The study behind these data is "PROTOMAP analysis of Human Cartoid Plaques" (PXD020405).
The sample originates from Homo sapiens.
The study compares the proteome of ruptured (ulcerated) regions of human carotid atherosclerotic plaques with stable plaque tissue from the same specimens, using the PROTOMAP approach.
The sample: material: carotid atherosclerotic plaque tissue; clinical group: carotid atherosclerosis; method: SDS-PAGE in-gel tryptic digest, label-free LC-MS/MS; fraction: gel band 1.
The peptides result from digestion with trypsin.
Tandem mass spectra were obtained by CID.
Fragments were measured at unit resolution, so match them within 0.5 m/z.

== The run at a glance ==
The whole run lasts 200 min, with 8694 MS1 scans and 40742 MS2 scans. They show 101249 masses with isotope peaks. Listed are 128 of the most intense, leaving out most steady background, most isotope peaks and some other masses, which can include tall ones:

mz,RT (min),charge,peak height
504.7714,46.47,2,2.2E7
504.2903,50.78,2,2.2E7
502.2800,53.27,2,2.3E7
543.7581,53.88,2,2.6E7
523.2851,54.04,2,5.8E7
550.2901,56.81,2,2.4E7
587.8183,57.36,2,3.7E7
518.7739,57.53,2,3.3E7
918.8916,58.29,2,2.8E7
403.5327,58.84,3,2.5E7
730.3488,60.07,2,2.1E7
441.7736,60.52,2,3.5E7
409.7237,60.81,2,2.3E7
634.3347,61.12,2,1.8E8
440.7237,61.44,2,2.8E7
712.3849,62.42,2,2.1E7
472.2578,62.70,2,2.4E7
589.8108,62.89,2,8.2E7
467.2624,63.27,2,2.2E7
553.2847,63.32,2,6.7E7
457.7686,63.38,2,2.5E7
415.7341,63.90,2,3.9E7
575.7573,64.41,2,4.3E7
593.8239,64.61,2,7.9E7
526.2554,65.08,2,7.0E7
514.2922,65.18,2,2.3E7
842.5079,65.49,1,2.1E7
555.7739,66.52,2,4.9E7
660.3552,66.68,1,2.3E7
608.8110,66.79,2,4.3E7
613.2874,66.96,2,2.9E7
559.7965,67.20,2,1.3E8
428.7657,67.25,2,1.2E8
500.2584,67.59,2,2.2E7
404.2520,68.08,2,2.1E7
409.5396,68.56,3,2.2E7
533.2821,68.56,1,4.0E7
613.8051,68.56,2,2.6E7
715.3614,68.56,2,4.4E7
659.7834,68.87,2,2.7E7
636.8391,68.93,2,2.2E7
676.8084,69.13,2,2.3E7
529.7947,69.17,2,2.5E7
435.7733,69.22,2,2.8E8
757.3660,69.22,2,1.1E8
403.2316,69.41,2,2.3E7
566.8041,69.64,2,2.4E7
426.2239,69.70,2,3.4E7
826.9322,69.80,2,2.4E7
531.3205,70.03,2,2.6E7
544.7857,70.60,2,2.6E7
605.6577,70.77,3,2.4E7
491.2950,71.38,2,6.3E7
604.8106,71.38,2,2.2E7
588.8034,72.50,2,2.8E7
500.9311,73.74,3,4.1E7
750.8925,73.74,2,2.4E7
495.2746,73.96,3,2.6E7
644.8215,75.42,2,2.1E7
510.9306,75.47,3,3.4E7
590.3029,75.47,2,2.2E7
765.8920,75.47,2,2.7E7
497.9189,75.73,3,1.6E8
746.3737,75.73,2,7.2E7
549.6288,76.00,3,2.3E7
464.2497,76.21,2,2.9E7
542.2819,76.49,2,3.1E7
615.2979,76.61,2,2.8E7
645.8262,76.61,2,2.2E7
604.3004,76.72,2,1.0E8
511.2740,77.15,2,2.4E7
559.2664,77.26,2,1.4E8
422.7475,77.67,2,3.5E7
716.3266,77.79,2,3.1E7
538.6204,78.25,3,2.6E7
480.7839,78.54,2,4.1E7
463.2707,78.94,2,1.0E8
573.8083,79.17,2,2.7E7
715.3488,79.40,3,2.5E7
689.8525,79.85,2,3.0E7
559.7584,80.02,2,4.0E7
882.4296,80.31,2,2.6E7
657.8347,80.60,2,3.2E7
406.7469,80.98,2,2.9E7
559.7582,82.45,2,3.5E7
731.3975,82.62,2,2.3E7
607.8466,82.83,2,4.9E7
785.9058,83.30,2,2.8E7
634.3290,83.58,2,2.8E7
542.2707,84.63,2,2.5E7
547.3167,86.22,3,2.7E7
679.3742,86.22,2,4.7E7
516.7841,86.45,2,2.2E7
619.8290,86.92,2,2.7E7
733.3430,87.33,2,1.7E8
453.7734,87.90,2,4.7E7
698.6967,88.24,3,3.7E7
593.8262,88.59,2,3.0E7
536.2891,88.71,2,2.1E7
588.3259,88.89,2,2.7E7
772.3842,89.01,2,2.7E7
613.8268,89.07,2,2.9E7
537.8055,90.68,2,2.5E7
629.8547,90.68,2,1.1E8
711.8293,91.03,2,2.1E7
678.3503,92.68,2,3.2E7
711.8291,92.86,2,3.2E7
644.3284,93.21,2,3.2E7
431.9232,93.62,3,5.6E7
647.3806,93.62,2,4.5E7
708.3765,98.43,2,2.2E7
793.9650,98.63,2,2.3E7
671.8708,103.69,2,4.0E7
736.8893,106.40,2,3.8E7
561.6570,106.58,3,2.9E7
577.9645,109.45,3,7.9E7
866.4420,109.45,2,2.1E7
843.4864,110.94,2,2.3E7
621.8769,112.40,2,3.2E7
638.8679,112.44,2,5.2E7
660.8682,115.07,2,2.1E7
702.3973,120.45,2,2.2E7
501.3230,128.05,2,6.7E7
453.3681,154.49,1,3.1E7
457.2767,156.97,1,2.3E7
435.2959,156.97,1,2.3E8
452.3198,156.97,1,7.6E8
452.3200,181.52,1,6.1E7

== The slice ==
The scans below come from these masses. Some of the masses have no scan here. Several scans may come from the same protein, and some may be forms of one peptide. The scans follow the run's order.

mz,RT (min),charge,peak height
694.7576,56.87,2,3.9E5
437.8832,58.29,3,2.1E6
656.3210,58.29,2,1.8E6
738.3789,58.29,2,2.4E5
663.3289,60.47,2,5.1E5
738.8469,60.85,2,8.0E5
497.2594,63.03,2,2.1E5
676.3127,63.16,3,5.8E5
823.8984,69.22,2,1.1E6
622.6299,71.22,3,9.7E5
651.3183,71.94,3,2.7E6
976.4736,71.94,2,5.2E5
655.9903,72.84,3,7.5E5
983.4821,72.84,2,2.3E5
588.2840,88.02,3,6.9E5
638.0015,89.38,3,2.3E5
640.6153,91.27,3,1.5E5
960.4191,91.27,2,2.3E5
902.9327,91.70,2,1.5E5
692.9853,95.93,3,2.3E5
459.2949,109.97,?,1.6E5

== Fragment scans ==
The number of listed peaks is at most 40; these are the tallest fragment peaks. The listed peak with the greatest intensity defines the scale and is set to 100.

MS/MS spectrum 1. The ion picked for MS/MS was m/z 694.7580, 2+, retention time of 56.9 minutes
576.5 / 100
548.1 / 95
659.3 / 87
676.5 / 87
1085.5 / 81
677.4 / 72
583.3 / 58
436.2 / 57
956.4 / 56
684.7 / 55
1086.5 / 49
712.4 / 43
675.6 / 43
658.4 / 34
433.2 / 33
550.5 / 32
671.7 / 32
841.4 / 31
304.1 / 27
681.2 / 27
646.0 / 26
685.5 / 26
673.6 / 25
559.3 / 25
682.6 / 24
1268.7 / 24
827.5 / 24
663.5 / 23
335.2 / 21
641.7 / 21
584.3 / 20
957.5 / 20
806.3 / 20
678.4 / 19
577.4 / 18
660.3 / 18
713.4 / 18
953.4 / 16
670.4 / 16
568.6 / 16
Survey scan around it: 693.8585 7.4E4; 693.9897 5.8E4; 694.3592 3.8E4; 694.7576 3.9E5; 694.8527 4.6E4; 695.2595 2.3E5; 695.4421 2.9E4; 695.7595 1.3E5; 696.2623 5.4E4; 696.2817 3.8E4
Possible identities:
  C[Propionamide]EEDEEFTC[Carbamidomethyl]R [favoured]
From: Plasminogen (PLG, P00747), if the peptide is right
Peak labels: {"y8+": 1085.5, "y4+": 583.3, "y3+": 436.2, "y7+": 956.4, "y8+ iso1": 1086.5, "y5+": 712.4, "b3+": 433.2, "y6+": 841.4, "b2+": 304.1, "y2+": 335.2, "y4+ iso1": 584.3, "y7+ iso1": 957.5, "b6+": 806.3, "y5+ iso1": 713.4, "b7+": 953.4}

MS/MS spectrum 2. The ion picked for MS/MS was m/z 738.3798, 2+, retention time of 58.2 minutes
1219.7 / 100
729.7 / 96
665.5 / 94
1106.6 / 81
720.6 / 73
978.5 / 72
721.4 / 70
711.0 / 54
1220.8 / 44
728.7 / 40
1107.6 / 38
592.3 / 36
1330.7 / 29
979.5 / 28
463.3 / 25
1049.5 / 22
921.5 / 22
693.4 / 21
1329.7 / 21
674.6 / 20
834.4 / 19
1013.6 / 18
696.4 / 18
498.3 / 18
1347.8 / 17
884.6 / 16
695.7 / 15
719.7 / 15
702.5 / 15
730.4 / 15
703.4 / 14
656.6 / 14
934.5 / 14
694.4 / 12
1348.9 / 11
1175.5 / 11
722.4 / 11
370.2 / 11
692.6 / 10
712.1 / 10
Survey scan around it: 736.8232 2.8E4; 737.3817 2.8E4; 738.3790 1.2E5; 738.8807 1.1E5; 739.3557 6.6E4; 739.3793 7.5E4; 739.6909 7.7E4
Possible identities:
  KQLGAGSIEEC[Propionamide]AAK [favoured]
From: Plasminogen (PLG, P00747), if the peptide is right
Peak labels: {"y12+": 1219.7, "parent-H2O++": 729.7, "b13++ or y13-H2O++": 665.5, "y11+": 1106.6, "y9+": 978.5, "y6+": 721.4, "y12+ iso1": 1220.8, "y11+ iso1": 1107.6, "y5+": 592.3, "y13-NH3+": 1330.7, "y9+ iso1": 979.5, "y4+": 463.3, "y10+": 1049.5, "y8+": 921.5, "b13+": 1329.7, "y13++": 674.6, "y7+": 834.4, "b10+": 1013.6, "b5+": 498.3, "y13+": 1347.8, "b9+": 884.6, "y13+ iso1": 1348.9, "y6+ iso1": 722.4, "b3+": 370.2}

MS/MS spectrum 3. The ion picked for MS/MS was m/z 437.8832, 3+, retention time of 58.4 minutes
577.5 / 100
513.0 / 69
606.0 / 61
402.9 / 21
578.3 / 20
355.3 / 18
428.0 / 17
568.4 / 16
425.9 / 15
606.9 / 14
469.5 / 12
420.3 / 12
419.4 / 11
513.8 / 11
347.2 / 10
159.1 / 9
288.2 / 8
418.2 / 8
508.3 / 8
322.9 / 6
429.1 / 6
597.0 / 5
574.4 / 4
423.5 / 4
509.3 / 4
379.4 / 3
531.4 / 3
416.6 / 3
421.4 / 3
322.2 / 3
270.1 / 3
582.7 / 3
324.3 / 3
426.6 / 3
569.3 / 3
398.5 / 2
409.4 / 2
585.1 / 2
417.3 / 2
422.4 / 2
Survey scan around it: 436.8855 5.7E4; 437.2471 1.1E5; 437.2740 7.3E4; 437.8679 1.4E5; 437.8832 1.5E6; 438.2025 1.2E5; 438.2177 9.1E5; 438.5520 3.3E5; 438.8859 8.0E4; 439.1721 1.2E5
Possible identities:
  TGESVEFVC[Carbamidomethyl]KR [secure]
From: Complement factor H (CFH, P08603)
Peak labels: {"y9++": 577.5, "y8++": 513.0, "y10++": 606.0, "y5++": 355.3, "y9-H2O++": 568.4, "y7++": 469.5, "b2+": 159.1, "b3+": 288.2, "b3-H2O+": 270.1}

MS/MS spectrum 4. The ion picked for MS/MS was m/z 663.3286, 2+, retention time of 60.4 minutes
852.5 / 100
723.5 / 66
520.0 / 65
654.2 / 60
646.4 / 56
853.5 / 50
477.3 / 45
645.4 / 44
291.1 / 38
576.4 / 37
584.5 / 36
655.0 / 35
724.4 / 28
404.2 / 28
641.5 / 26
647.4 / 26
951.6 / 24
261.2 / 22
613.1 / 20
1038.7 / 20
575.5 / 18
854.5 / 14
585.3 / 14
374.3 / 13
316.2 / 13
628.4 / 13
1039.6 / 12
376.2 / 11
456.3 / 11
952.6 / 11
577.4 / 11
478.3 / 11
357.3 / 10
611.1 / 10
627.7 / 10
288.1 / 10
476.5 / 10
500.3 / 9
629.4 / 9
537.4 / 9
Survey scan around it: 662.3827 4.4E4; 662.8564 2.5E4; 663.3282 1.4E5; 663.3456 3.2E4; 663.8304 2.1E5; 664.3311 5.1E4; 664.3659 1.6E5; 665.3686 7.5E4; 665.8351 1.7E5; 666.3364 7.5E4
Possible identities: unidentified

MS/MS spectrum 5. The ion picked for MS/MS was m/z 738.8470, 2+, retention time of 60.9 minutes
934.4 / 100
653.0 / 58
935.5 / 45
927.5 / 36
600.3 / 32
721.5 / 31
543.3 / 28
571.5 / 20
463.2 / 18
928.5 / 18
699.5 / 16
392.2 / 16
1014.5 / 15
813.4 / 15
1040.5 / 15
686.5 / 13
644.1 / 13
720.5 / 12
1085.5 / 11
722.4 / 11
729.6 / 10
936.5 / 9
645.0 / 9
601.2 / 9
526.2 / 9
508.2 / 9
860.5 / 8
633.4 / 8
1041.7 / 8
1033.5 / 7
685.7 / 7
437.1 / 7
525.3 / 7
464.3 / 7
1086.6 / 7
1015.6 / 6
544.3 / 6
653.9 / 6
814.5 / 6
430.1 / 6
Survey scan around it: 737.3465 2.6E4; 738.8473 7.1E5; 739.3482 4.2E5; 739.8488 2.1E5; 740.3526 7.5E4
Possible identities:
  GDYTLNNVHAC[Propionamide]AK [favoured]
From: Complement component C8 beta chain (C8B, P07358), if the peptide is right
Peak labels: {"y11++": 653.0, "y8+": 927.5, "y5+": 600.3, "b10++": 543.3, "y10++": 571.5, "y4+": 463.2, "y8+ iso1": 928.5, "y6+": 699.5, "y3+": 392.2, "b9+": 1014.5, "y7+": 813.4, "y9+": 1040.5, "b10+": 1085.5, "y5+ iso1": 601.2, "y9+ iso1": 1041.7, "b4+": 437.1, "b10+ iso1": 1086.6, "b9+ iso1": 1015.6, "y7+ iso1": 814.5}

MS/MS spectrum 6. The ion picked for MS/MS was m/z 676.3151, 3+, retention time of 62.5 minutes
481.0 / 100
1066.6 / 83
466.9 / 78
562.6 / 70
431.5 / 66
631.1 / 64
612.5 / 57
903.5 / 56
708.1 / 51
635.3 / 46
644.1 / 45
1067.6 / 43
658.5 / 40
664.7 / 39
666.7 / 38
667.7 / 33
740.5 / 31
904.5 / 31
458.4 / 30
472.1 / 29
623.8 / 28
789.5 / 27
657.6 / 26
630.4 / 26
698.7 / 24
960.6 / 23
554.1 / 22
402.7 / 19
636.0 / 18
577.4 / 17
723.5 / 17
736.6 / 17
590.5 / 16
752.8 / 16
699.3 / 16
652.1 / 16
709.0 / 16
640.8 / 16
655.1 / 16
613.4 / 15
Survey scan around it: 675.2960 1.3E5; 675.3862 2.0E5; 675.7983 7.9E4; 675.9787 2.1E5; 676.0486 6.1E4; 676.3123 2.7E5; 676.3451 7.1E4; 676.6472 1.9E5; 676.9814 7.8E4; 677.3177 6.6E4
Possible identities:
  DGSYHEDVGYGVSEGLKSK [probable]
From: DNA repair protein RAD52 homolog (RAD52, P43351)
Peak labels: {"b9++": 481.0, "b10++": 562.6, "y12++": 612.5, "b8+": 903.5, "b9+": 960.6, "b7++ or y12-H2O+++": 402.7}

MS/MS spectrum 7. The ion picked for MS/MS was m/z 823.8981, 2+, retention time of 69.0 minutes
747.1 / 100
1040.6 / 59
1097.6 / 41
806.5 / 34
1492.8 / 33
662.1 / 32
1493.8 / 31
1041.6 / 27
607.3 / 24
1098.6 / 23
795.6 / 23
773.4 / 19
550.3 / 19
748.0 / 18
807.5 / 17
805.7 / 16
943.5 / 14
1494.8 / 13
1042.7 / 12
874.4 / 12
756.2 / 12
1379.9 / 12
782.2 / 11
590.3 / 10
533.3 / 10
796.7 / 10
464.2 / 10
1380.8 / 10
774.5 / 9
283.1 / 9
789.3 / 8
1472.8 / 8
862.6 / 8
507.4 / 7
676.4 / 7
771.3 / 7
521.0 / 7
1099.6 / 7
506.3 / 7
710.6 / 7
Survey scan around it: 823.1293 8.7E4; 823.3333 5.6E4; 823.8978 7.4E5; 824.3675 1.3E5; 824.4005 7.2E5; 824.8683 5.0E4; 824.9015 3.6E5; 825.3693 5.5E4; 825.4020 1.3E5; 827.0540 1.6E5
Possible identities:
  GPP[Oxidation]GPQGPP[Oxidation]GPP[Oxidation]GPSFR [favoured]
From: Collagen alpha-1(XVIII) chain (COL18A1, P39060), if the peptide is right
Peak labels: {"y15++": 747.1, "y10+": 1040.6, "y11+": 1097.6, "y15+": 1492.8, "y13++": 662.1, "y15+ iso1": 1493.8, "y10+ iso1": 1041.6, "b7+": 607.3, "y11+ iso1": 1098.6, "y16++": 795.6, "y7+": 773.4, "b6+": 550.3, "y9+": 943.5, "b10+": 874.4, "y14+": 1379.9, "b7-NH3+": 590.3, "b6-NH3+": 533.3, "y14+ iso1": 1380.8, "y7+ iso1": 774.5, "b16+": 1472.8, "y6+": 676.4, "y10++": 521.0, "y4+": 506.3}

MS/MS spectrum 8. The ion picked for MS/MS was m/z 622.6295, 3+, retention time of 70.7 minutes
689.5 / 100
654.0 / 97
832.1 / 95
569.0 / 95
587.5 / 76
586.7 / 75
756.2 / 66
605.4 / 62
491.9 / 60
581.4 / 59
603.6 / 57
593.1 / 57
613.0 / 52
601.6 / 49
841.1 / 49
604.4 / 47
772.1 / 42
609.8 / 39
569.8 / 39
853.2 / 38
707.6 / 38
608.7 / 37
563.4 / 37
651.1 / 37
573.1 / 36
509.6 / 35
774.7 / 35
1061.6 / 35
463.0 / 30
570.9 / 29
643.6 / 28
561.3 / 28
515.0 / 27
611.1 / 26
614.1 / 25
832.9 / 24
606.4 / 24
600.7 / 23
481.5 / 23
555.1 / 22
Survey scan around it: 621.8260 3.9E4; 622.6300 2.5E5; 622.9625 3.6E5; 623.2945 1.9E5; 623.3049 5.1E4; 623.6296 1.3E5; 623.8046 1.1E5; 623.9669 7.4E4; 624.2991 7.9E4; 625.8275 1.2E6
Possible identities:
  GQP[Oxidation]GPP[Oxidation]GPQGPP[Oxidation]GIGYEGR [outside chance]
From: Collagen alpha-1(XVIII) chain (COL18A1, P39060), if the peptide is right
Peak labels: {"b13++": 586.7, "y15++": 756.2, "y5+": 581.4, "y17++": 841.1, "y14++": 707.6, "y13++": 651.1, "y10++": 509.6, "b14++": 643.6, "y9++": 481.5}

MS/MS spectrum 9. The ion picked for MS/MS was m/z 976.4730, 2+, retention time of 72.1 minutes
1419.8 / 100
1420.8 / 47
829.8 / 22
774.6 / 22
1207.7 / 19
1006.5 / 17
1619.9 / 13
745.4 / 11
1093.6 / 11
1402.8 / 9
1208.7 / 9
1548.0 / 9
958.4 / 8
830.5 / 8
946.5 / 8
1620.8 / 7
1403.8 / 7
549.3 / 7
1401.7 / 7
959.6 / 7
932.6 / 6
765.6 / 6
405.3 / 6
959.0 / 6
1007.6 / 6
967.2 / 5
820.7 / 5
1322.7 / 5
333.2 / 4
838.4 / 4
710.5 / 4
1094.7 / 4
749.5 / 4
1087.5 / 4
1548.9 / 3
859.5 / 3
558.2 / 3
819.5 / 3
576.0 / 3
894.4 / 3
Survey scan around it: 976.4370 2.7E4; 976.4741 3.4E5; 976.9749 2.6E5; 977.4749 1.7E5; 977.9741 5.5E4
Possible identities:
  YIQKPDNSPC[Carbamidomethyl]SITDSVK [secure]
From: Target of Nesh-SH3 (ABI3BP, Q7Z7G0)
Peak labels: {"y13+": 1419.8, "y13+ iso1": 1420.8, "y15-H2O++": 829.8, "y14++": 774.6, "y11+": 1207.7, "y9+": 1006.5, "b14+": 1619.9, "b6+": 745.4, "y10+": 1093.6, "y13-NH3+": 1402.8, "y11+ iso1": 1208.7, "y14+": 1548.0, "b8+": 946.5, "b14+ iso1": 1620.8, "y5+": 549.3, "y13-H2O+": 1401.7, "b3+": 405.3, "y9+ iso1": 1007.6, "y12+": 1322.7, "y3+": 333.2, "y15++": 838.4, "y13++": 710.5, "y10+ iso1": 1094.7, "y7+": 749.5, "y14+ iso1": 1548.9, "b7+": 859.5}

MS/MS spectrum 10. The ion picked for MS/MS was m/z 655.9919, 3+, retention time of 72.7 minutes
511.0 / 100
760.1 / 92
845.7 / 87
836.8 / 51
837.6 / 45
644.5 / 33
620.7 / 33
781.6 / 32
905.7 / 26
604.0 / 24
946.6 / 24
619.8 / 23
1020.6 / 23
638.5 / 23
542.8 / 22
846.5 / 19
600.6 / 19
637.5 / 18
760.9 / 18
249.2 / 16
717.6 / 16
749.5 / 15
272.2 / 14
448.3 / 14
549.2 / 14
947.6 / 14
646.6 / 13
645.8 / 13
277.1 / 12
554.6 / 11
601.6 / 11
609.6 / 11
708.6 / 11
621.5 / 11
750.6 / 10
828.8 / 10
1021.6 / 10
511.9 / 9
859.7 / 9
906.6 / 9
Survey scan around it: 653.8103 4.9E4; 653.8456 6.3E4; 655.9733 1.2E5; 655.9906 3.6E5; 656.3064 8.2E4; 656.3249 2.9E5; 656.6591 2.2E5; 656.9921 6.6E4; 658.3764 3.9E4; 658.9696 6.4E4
Relative to scan 9, this peptide measures about 14.02 Da heavier. The peaks in common include that scan's b8+, y5+ and y7+. Moved by the same mass, divided by the ion's charge: scan 9's y9+ to 1020.6, y13++ to 717.6, y14++ to 781.6, y15++ to 845.7.
Possible identities:
  YIQKPDNSPC[Propionamide]SITDSVK [favoured]
From: Target of Nesh-SH3 (ABI3BP, Q7Z7G0), if the peptide is right
Peak labels: {"y9++": 511.0, "b13++": 760.1, "y15++": 845.7, "y14++": 781.6, "b8+": 946.6, "y9+": 1020.6, "b10-H2O++": 600.6, "a2+": 249.2, "y13++": 717.6, "y7+": 749.5, "y4+": 448.3, "y5+": 549.2, "b8+ iso1": 947.6, "b2+": 277.1, "y10++": 554.6, "b10++": 609.6, "y9+ iso1": 1021.6}

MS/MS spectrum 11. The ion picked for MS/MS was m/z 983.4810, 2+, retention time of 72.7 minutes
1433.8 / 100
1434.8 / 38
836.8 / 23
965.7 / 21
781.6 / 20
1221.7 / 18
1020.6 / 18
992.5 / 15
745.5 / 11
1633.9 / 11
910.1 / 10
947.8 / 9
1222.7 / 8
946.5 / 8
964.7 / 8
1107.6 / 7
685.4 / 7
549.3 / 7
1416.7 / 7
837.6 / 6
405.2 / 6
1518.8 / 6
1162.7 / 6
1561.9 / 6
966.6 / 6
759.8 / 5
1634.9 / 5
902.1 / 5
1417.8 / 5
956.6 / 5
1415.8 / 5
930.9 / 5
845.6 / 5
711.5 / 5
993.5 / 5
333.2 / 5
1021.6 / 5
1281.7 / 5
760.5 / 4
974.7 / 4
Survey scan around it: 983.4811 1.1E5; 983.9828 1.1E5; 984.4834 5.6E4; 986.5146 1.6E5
Compared with scan 9, the neutral mass is about 14.02 Da heavier. Shared peaks include that scan's b3+, b6+, b8+, y3+ and y5+. Shifted by that mass: that scan's b14+ to 1633.9, y9+ to 1020.6, y10+ to 1107.6, y11+ to 1221.7, y13+ to 1433.8.
Possible identities:
  YIQKPDNSPC[Propionamide]SITDSVK [favoured]
From: Target of Nesh-SH3 (ABI3BP, Q7Z7G0), if the peptide is right
Peak labels: {"y13+": 1433.8, "y13+ iso1": 1434.8, "y15-H2O++": 836.8, "y14++": 781.6, "y11+": 1221.7, "y9+": 1020.6, "b6+": 745.5, "b14+": 1633.9, "y11+ iso1": 1222.7, "b8+": 946.5, "y10+": 1107.6, "y5+": 549.3, "y13-NH3+": 1416.7, "b3+": 405.2, "b13+": 1518.8, "y14+": 1561.9, "b14+ iso1": 1634.9, "y13-H2O+": 1415.8, "y15++": 845.6, "y3+": 333.2, "y9+ iso1": 1021.6, "parent-H2O++": 974.7}

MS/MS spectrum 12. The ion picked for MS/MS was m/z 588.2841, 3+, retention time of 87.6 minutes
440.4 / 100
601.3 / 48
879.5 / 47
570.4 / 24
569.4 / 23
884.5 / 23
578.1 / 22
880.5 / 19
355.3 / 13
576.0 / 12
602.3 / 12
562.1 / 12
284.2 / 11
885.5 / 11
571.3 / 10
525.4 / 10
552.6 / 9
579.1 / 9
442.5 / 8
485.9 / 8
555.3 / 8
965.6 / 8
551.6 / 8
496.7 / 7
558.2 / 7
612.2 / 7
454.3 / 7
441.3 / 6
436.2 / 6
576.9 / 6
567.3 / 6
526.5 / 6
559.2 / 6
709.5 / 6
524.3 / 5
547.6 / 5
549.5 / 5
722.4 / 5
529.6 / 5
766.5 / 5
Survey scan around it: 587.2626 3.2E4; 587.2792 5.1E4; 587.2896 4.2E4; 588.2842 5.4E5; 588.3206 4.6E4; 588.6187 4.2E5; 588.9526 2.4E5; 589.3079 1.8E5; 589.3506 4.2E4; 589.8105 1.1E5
Possible identities:
  EGPP[Oxidation]GFP[Oxidation]GLP[Oxidation]GPP[Oxidation]GPP[Oxidation]GR [uncertain]
From: Collagen alpha-1(XVIII) chain (COL18A1, P39060), if the peptide is right
Peak labels: {"y9++": 440.4, "b6+": 601.3, "y9+": 879.5, "b9+": 884.5, "y9+ iso1": 880.5, "y7++": 355.3, "b6+ iso1": 602.3, "b3+": 284.2, "b9+ iso1": 885.5, "y11++": 525.4, "y6+": 612.2, "b5+": 454.3, "b5-H2O+": 436.2, "b12-H2O++": 567.3, "y7+": 709.5}

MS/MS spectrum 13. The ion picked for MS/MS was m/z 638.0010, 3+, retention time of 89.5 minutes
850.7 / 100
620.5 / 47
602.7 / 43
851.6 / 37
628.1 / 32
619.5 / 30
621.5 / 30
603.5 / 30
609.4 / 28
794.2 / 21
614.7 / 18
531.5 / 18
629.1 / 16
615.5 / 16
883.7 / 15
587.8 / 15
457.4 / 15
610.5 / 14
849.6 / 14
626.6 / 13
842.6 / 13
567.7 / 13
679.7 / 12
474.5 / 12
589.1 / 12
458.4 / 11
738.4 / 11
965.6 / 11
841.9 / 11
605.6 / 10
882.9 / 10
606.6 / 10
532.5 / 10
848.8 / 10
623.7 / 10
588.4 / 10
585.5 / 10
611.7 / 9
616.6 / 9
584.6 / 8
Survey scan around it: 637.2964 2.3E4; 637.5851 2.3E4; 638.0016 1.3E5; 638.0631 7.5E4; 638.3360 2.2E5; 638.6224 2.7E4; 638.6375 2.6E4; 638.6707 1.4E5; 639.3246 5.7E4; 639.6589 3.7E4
Possible identities:
  VILGAHQEVNLEPHVQE [secure]
From: Plasminogen (PLG, P00747)
Peak labels: {"y15++": 850.7, "y5+": 609.4, "y14++": 794.2, "b10++": 531.5, "b11++": 587.8, "y5+ iso1": 610.5, "b9++ or y8-H2O++": 474.5, "y6+": 738.4, "y8+": 965.6, "b16++": 882.9}

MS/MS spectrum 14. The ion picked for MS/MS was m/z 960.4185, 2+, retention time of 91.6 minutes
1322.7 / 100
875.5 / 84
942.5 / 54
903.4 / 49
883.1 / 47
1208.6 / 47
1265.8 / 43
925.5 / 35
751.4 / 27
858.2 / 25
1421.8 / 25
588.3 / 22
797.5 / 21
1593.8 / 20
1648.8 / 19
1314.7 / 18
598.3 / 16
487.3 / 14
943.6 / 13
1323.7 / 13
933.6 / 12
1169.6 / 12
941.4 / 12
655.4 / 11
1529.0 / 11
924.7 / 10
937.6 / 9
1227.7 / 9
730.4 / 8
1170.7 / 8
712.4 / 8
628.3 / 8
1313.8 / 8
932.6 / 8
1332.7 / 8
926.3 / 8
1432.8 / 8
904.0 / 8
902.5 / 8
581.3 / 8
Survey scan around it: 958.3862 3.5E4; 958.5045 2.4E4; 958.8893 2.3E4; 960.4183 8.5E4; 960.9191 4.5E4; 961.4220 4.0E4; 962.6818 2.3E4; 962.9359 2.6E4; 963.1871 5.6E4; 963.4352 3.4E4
Possible identities:
  NPDGDVGGPWC[Propionamide]YTTNPR [probable]
From: Plasminogen (PLG, P00747)
Peak labels: {"y11+": 1322.7, "y16++": 903.4, "y9+": 1208.6, "y10+": 1265.8, "y7+": 925.5, "y6+": 751.4, "y12+": 1421.8, "y5+": 588.3, "y14++": 797.5, "y14+": 1593.8, "b15+": 1648.8, "b12-H2O+": 1314.7, "b6+": 598.3, "y4+": 487.3, "y11+ iso1": 1323.7, "b11+": 1169.6, "b7+": 655.4, "b11+ iso1": 1170.7, "b8+": 712.4, "b12+": 1332.7, "y7+ iso1": 926.3, "b6-NH3+": 581.3}

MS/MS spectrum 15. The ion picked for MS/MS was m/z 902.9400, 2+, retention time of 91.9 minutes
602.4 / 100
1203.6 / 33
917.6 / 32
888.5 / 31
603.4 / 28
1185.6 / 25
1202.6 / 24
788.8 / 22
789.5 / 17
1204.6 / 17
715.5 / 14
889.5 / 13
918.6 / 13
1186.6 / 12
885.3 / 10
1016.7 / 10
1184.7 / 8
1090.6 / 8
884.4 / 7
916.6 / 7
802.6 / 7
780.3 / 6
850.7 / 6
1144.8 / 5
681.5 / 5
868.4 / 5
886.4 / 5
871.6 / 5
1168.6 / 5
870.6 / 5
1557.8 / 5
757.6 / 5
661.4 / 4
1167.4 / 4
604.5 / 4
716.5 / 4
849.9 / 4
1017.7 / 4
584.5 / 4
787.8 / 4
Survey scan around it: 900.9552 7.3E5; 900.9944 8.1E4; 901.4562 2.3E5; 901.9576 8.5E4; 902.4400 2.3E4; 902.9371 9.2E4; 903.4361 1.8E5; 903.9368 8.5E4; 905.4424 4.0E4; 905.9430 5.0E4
Possible identities:
  HC[Carbamidomethyl]EC[Propionamide]TWDSKLILTK [uncertain]
  ILSQC[Carbamidomethyl]GAGVFEYFNAK at M+1 [outside chance]
More than one sequence is compatible with the scan.
From: Putative uncharacterized protein C7orf78 (C7orf78, A0A1B0GVB3), if the peptide is right
Peak labels, assuming the first: {"y8+": 917.6, "b6+": 888.5, "y6+": 715.5, "b6+ iso1": 889.5, "y8+ iso1": 918.6, "y7+": 802.6, "b12+": 1557.8, "y6+ iso1": 716.5}

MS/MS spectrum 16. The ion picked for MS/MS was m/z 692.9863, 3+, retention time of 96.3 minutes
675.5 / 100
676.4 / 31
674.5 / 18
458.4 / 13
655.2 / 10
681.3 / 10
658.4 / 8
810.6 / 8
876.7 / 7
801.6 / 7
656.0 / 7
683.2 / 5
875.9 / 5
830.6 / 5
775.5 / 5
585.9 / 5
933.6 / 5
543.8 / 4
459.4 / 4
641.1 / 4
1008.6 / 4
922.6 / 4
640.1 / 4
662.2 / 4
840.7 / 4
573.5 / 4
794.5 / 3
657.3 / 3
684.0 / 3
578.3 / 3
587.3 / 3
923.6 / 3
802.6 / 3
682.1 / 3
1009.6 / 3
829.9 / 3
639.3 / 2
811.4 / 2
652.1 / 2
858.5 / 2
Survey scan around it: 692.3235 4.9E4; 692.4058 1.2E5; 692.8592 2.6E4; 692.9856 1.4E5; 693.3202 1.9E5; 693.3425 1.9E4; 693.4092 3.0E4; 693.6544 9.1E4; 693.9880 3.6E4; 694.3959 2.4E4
Possible identities:
  NPDADKGPWC[Propionamide]FTTDPSVR [favoured]
From: Plasminogen (PLG, P00747), if the peptide is right
Peak labels: {"y6+": 674.5, "y4+": 458.4, "y17+++": 655.2, "b7-NH3+": 681.3, "b14++": 810.6, "y7+": 775.5, "y16++": 933.6, "y4+ iso1": 459.4, "y8+": 922.6, "y5+": 573.5, "y8+ iso1": 923.6}

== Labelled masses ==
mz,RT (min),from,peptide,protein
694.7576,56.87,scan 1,C[Propionamide]EEDEEFTC[Carbamidomethyl]R (uncertain),"PLG, if the peptide is right"
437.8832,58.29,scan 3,TGESVEFVC[Carbamidomethyl]KR,CFH
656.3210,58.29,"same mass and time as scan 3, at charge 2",TGESVEFVC[Carbamidomethyl]KR,CFH
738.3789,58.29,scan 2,KQLGAGSIEEC[Propionamide]AAK (uncertain),"PLG, if the peptide is right"
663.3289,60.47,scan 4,unassigned,-
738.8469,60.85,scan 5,GDYTLNNVHAC[Propionamide]AK (uncertain),"C8B, if the peptide is right"
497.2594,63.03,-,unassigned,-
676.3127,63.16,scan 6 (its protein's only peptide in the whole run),DGSYHEDVGYGVSEGLKSK,RAD52 (rests on one peptide)
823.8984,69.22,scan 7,GPP[Oxidation]GPQGPP[Oxidation]GPP[Oxidation]GPSFR (uncertain),"COL18A1, if the peptide is right"
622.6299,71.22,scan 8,GQP[Oxidation]GPP[Oxidation]GPQGPP[Oxidation]GIGYEGR (only a guess),"COL18A1, if the peptide is right"
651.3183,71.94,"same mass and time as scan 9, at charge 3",YIQKPDNSPC[Carbamidomethyl]SITDSVK,ABI3BP
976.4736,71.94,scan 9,YIQKPDNSPC[Carbamidomethyl]SITDSVK,ABI3BP
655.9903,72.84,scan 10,YIQKPDNSPC[Propionamide]SITDSVK (uncertain),"ABI3BP, if the peptide is right"
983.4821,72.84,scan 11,YIQKPDNSPC[Propionamide]SITDSVK (uncertain),"ABI3BP, if the peptide is right"
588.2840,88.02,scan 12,EGPP[Oxidation]GFP[Oxidation]GLP[Oxidation]GPP[Oxidation]GPP[Oxidation]GR (uncertain),"COL18A1, if the peptide is right"
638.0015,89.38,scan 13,VILGAHQEVNLEPHVQE,PLG
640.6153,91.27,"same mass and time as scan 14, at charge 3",NPDGDVGGPWC[Propionamide]YTTNPR,PLG
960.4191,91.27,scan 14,NPDGDVGGPWC[Propionamide]YTTNPR,PLG
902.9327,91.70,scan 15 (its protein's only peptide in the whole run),HC[Carbamidomethyl]EC[Propionamide]TWDSKLILTK (only a guess),"C7orf78, if the peptide is right (rests on one peptide)"
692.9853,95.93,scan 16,NPDADKGPWC[Propionamide]FTTDPSVR (uncertain),"PLG, if the peptide is right"
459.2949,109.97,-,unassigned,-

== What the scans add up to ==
- Scans 13 and 14: 2 peptides of Plasminogen (PLG, P00747). These scans cover residues 533-549 and 635-651 of its 810 residues. Scans 1, 2 and 16 may belong here too.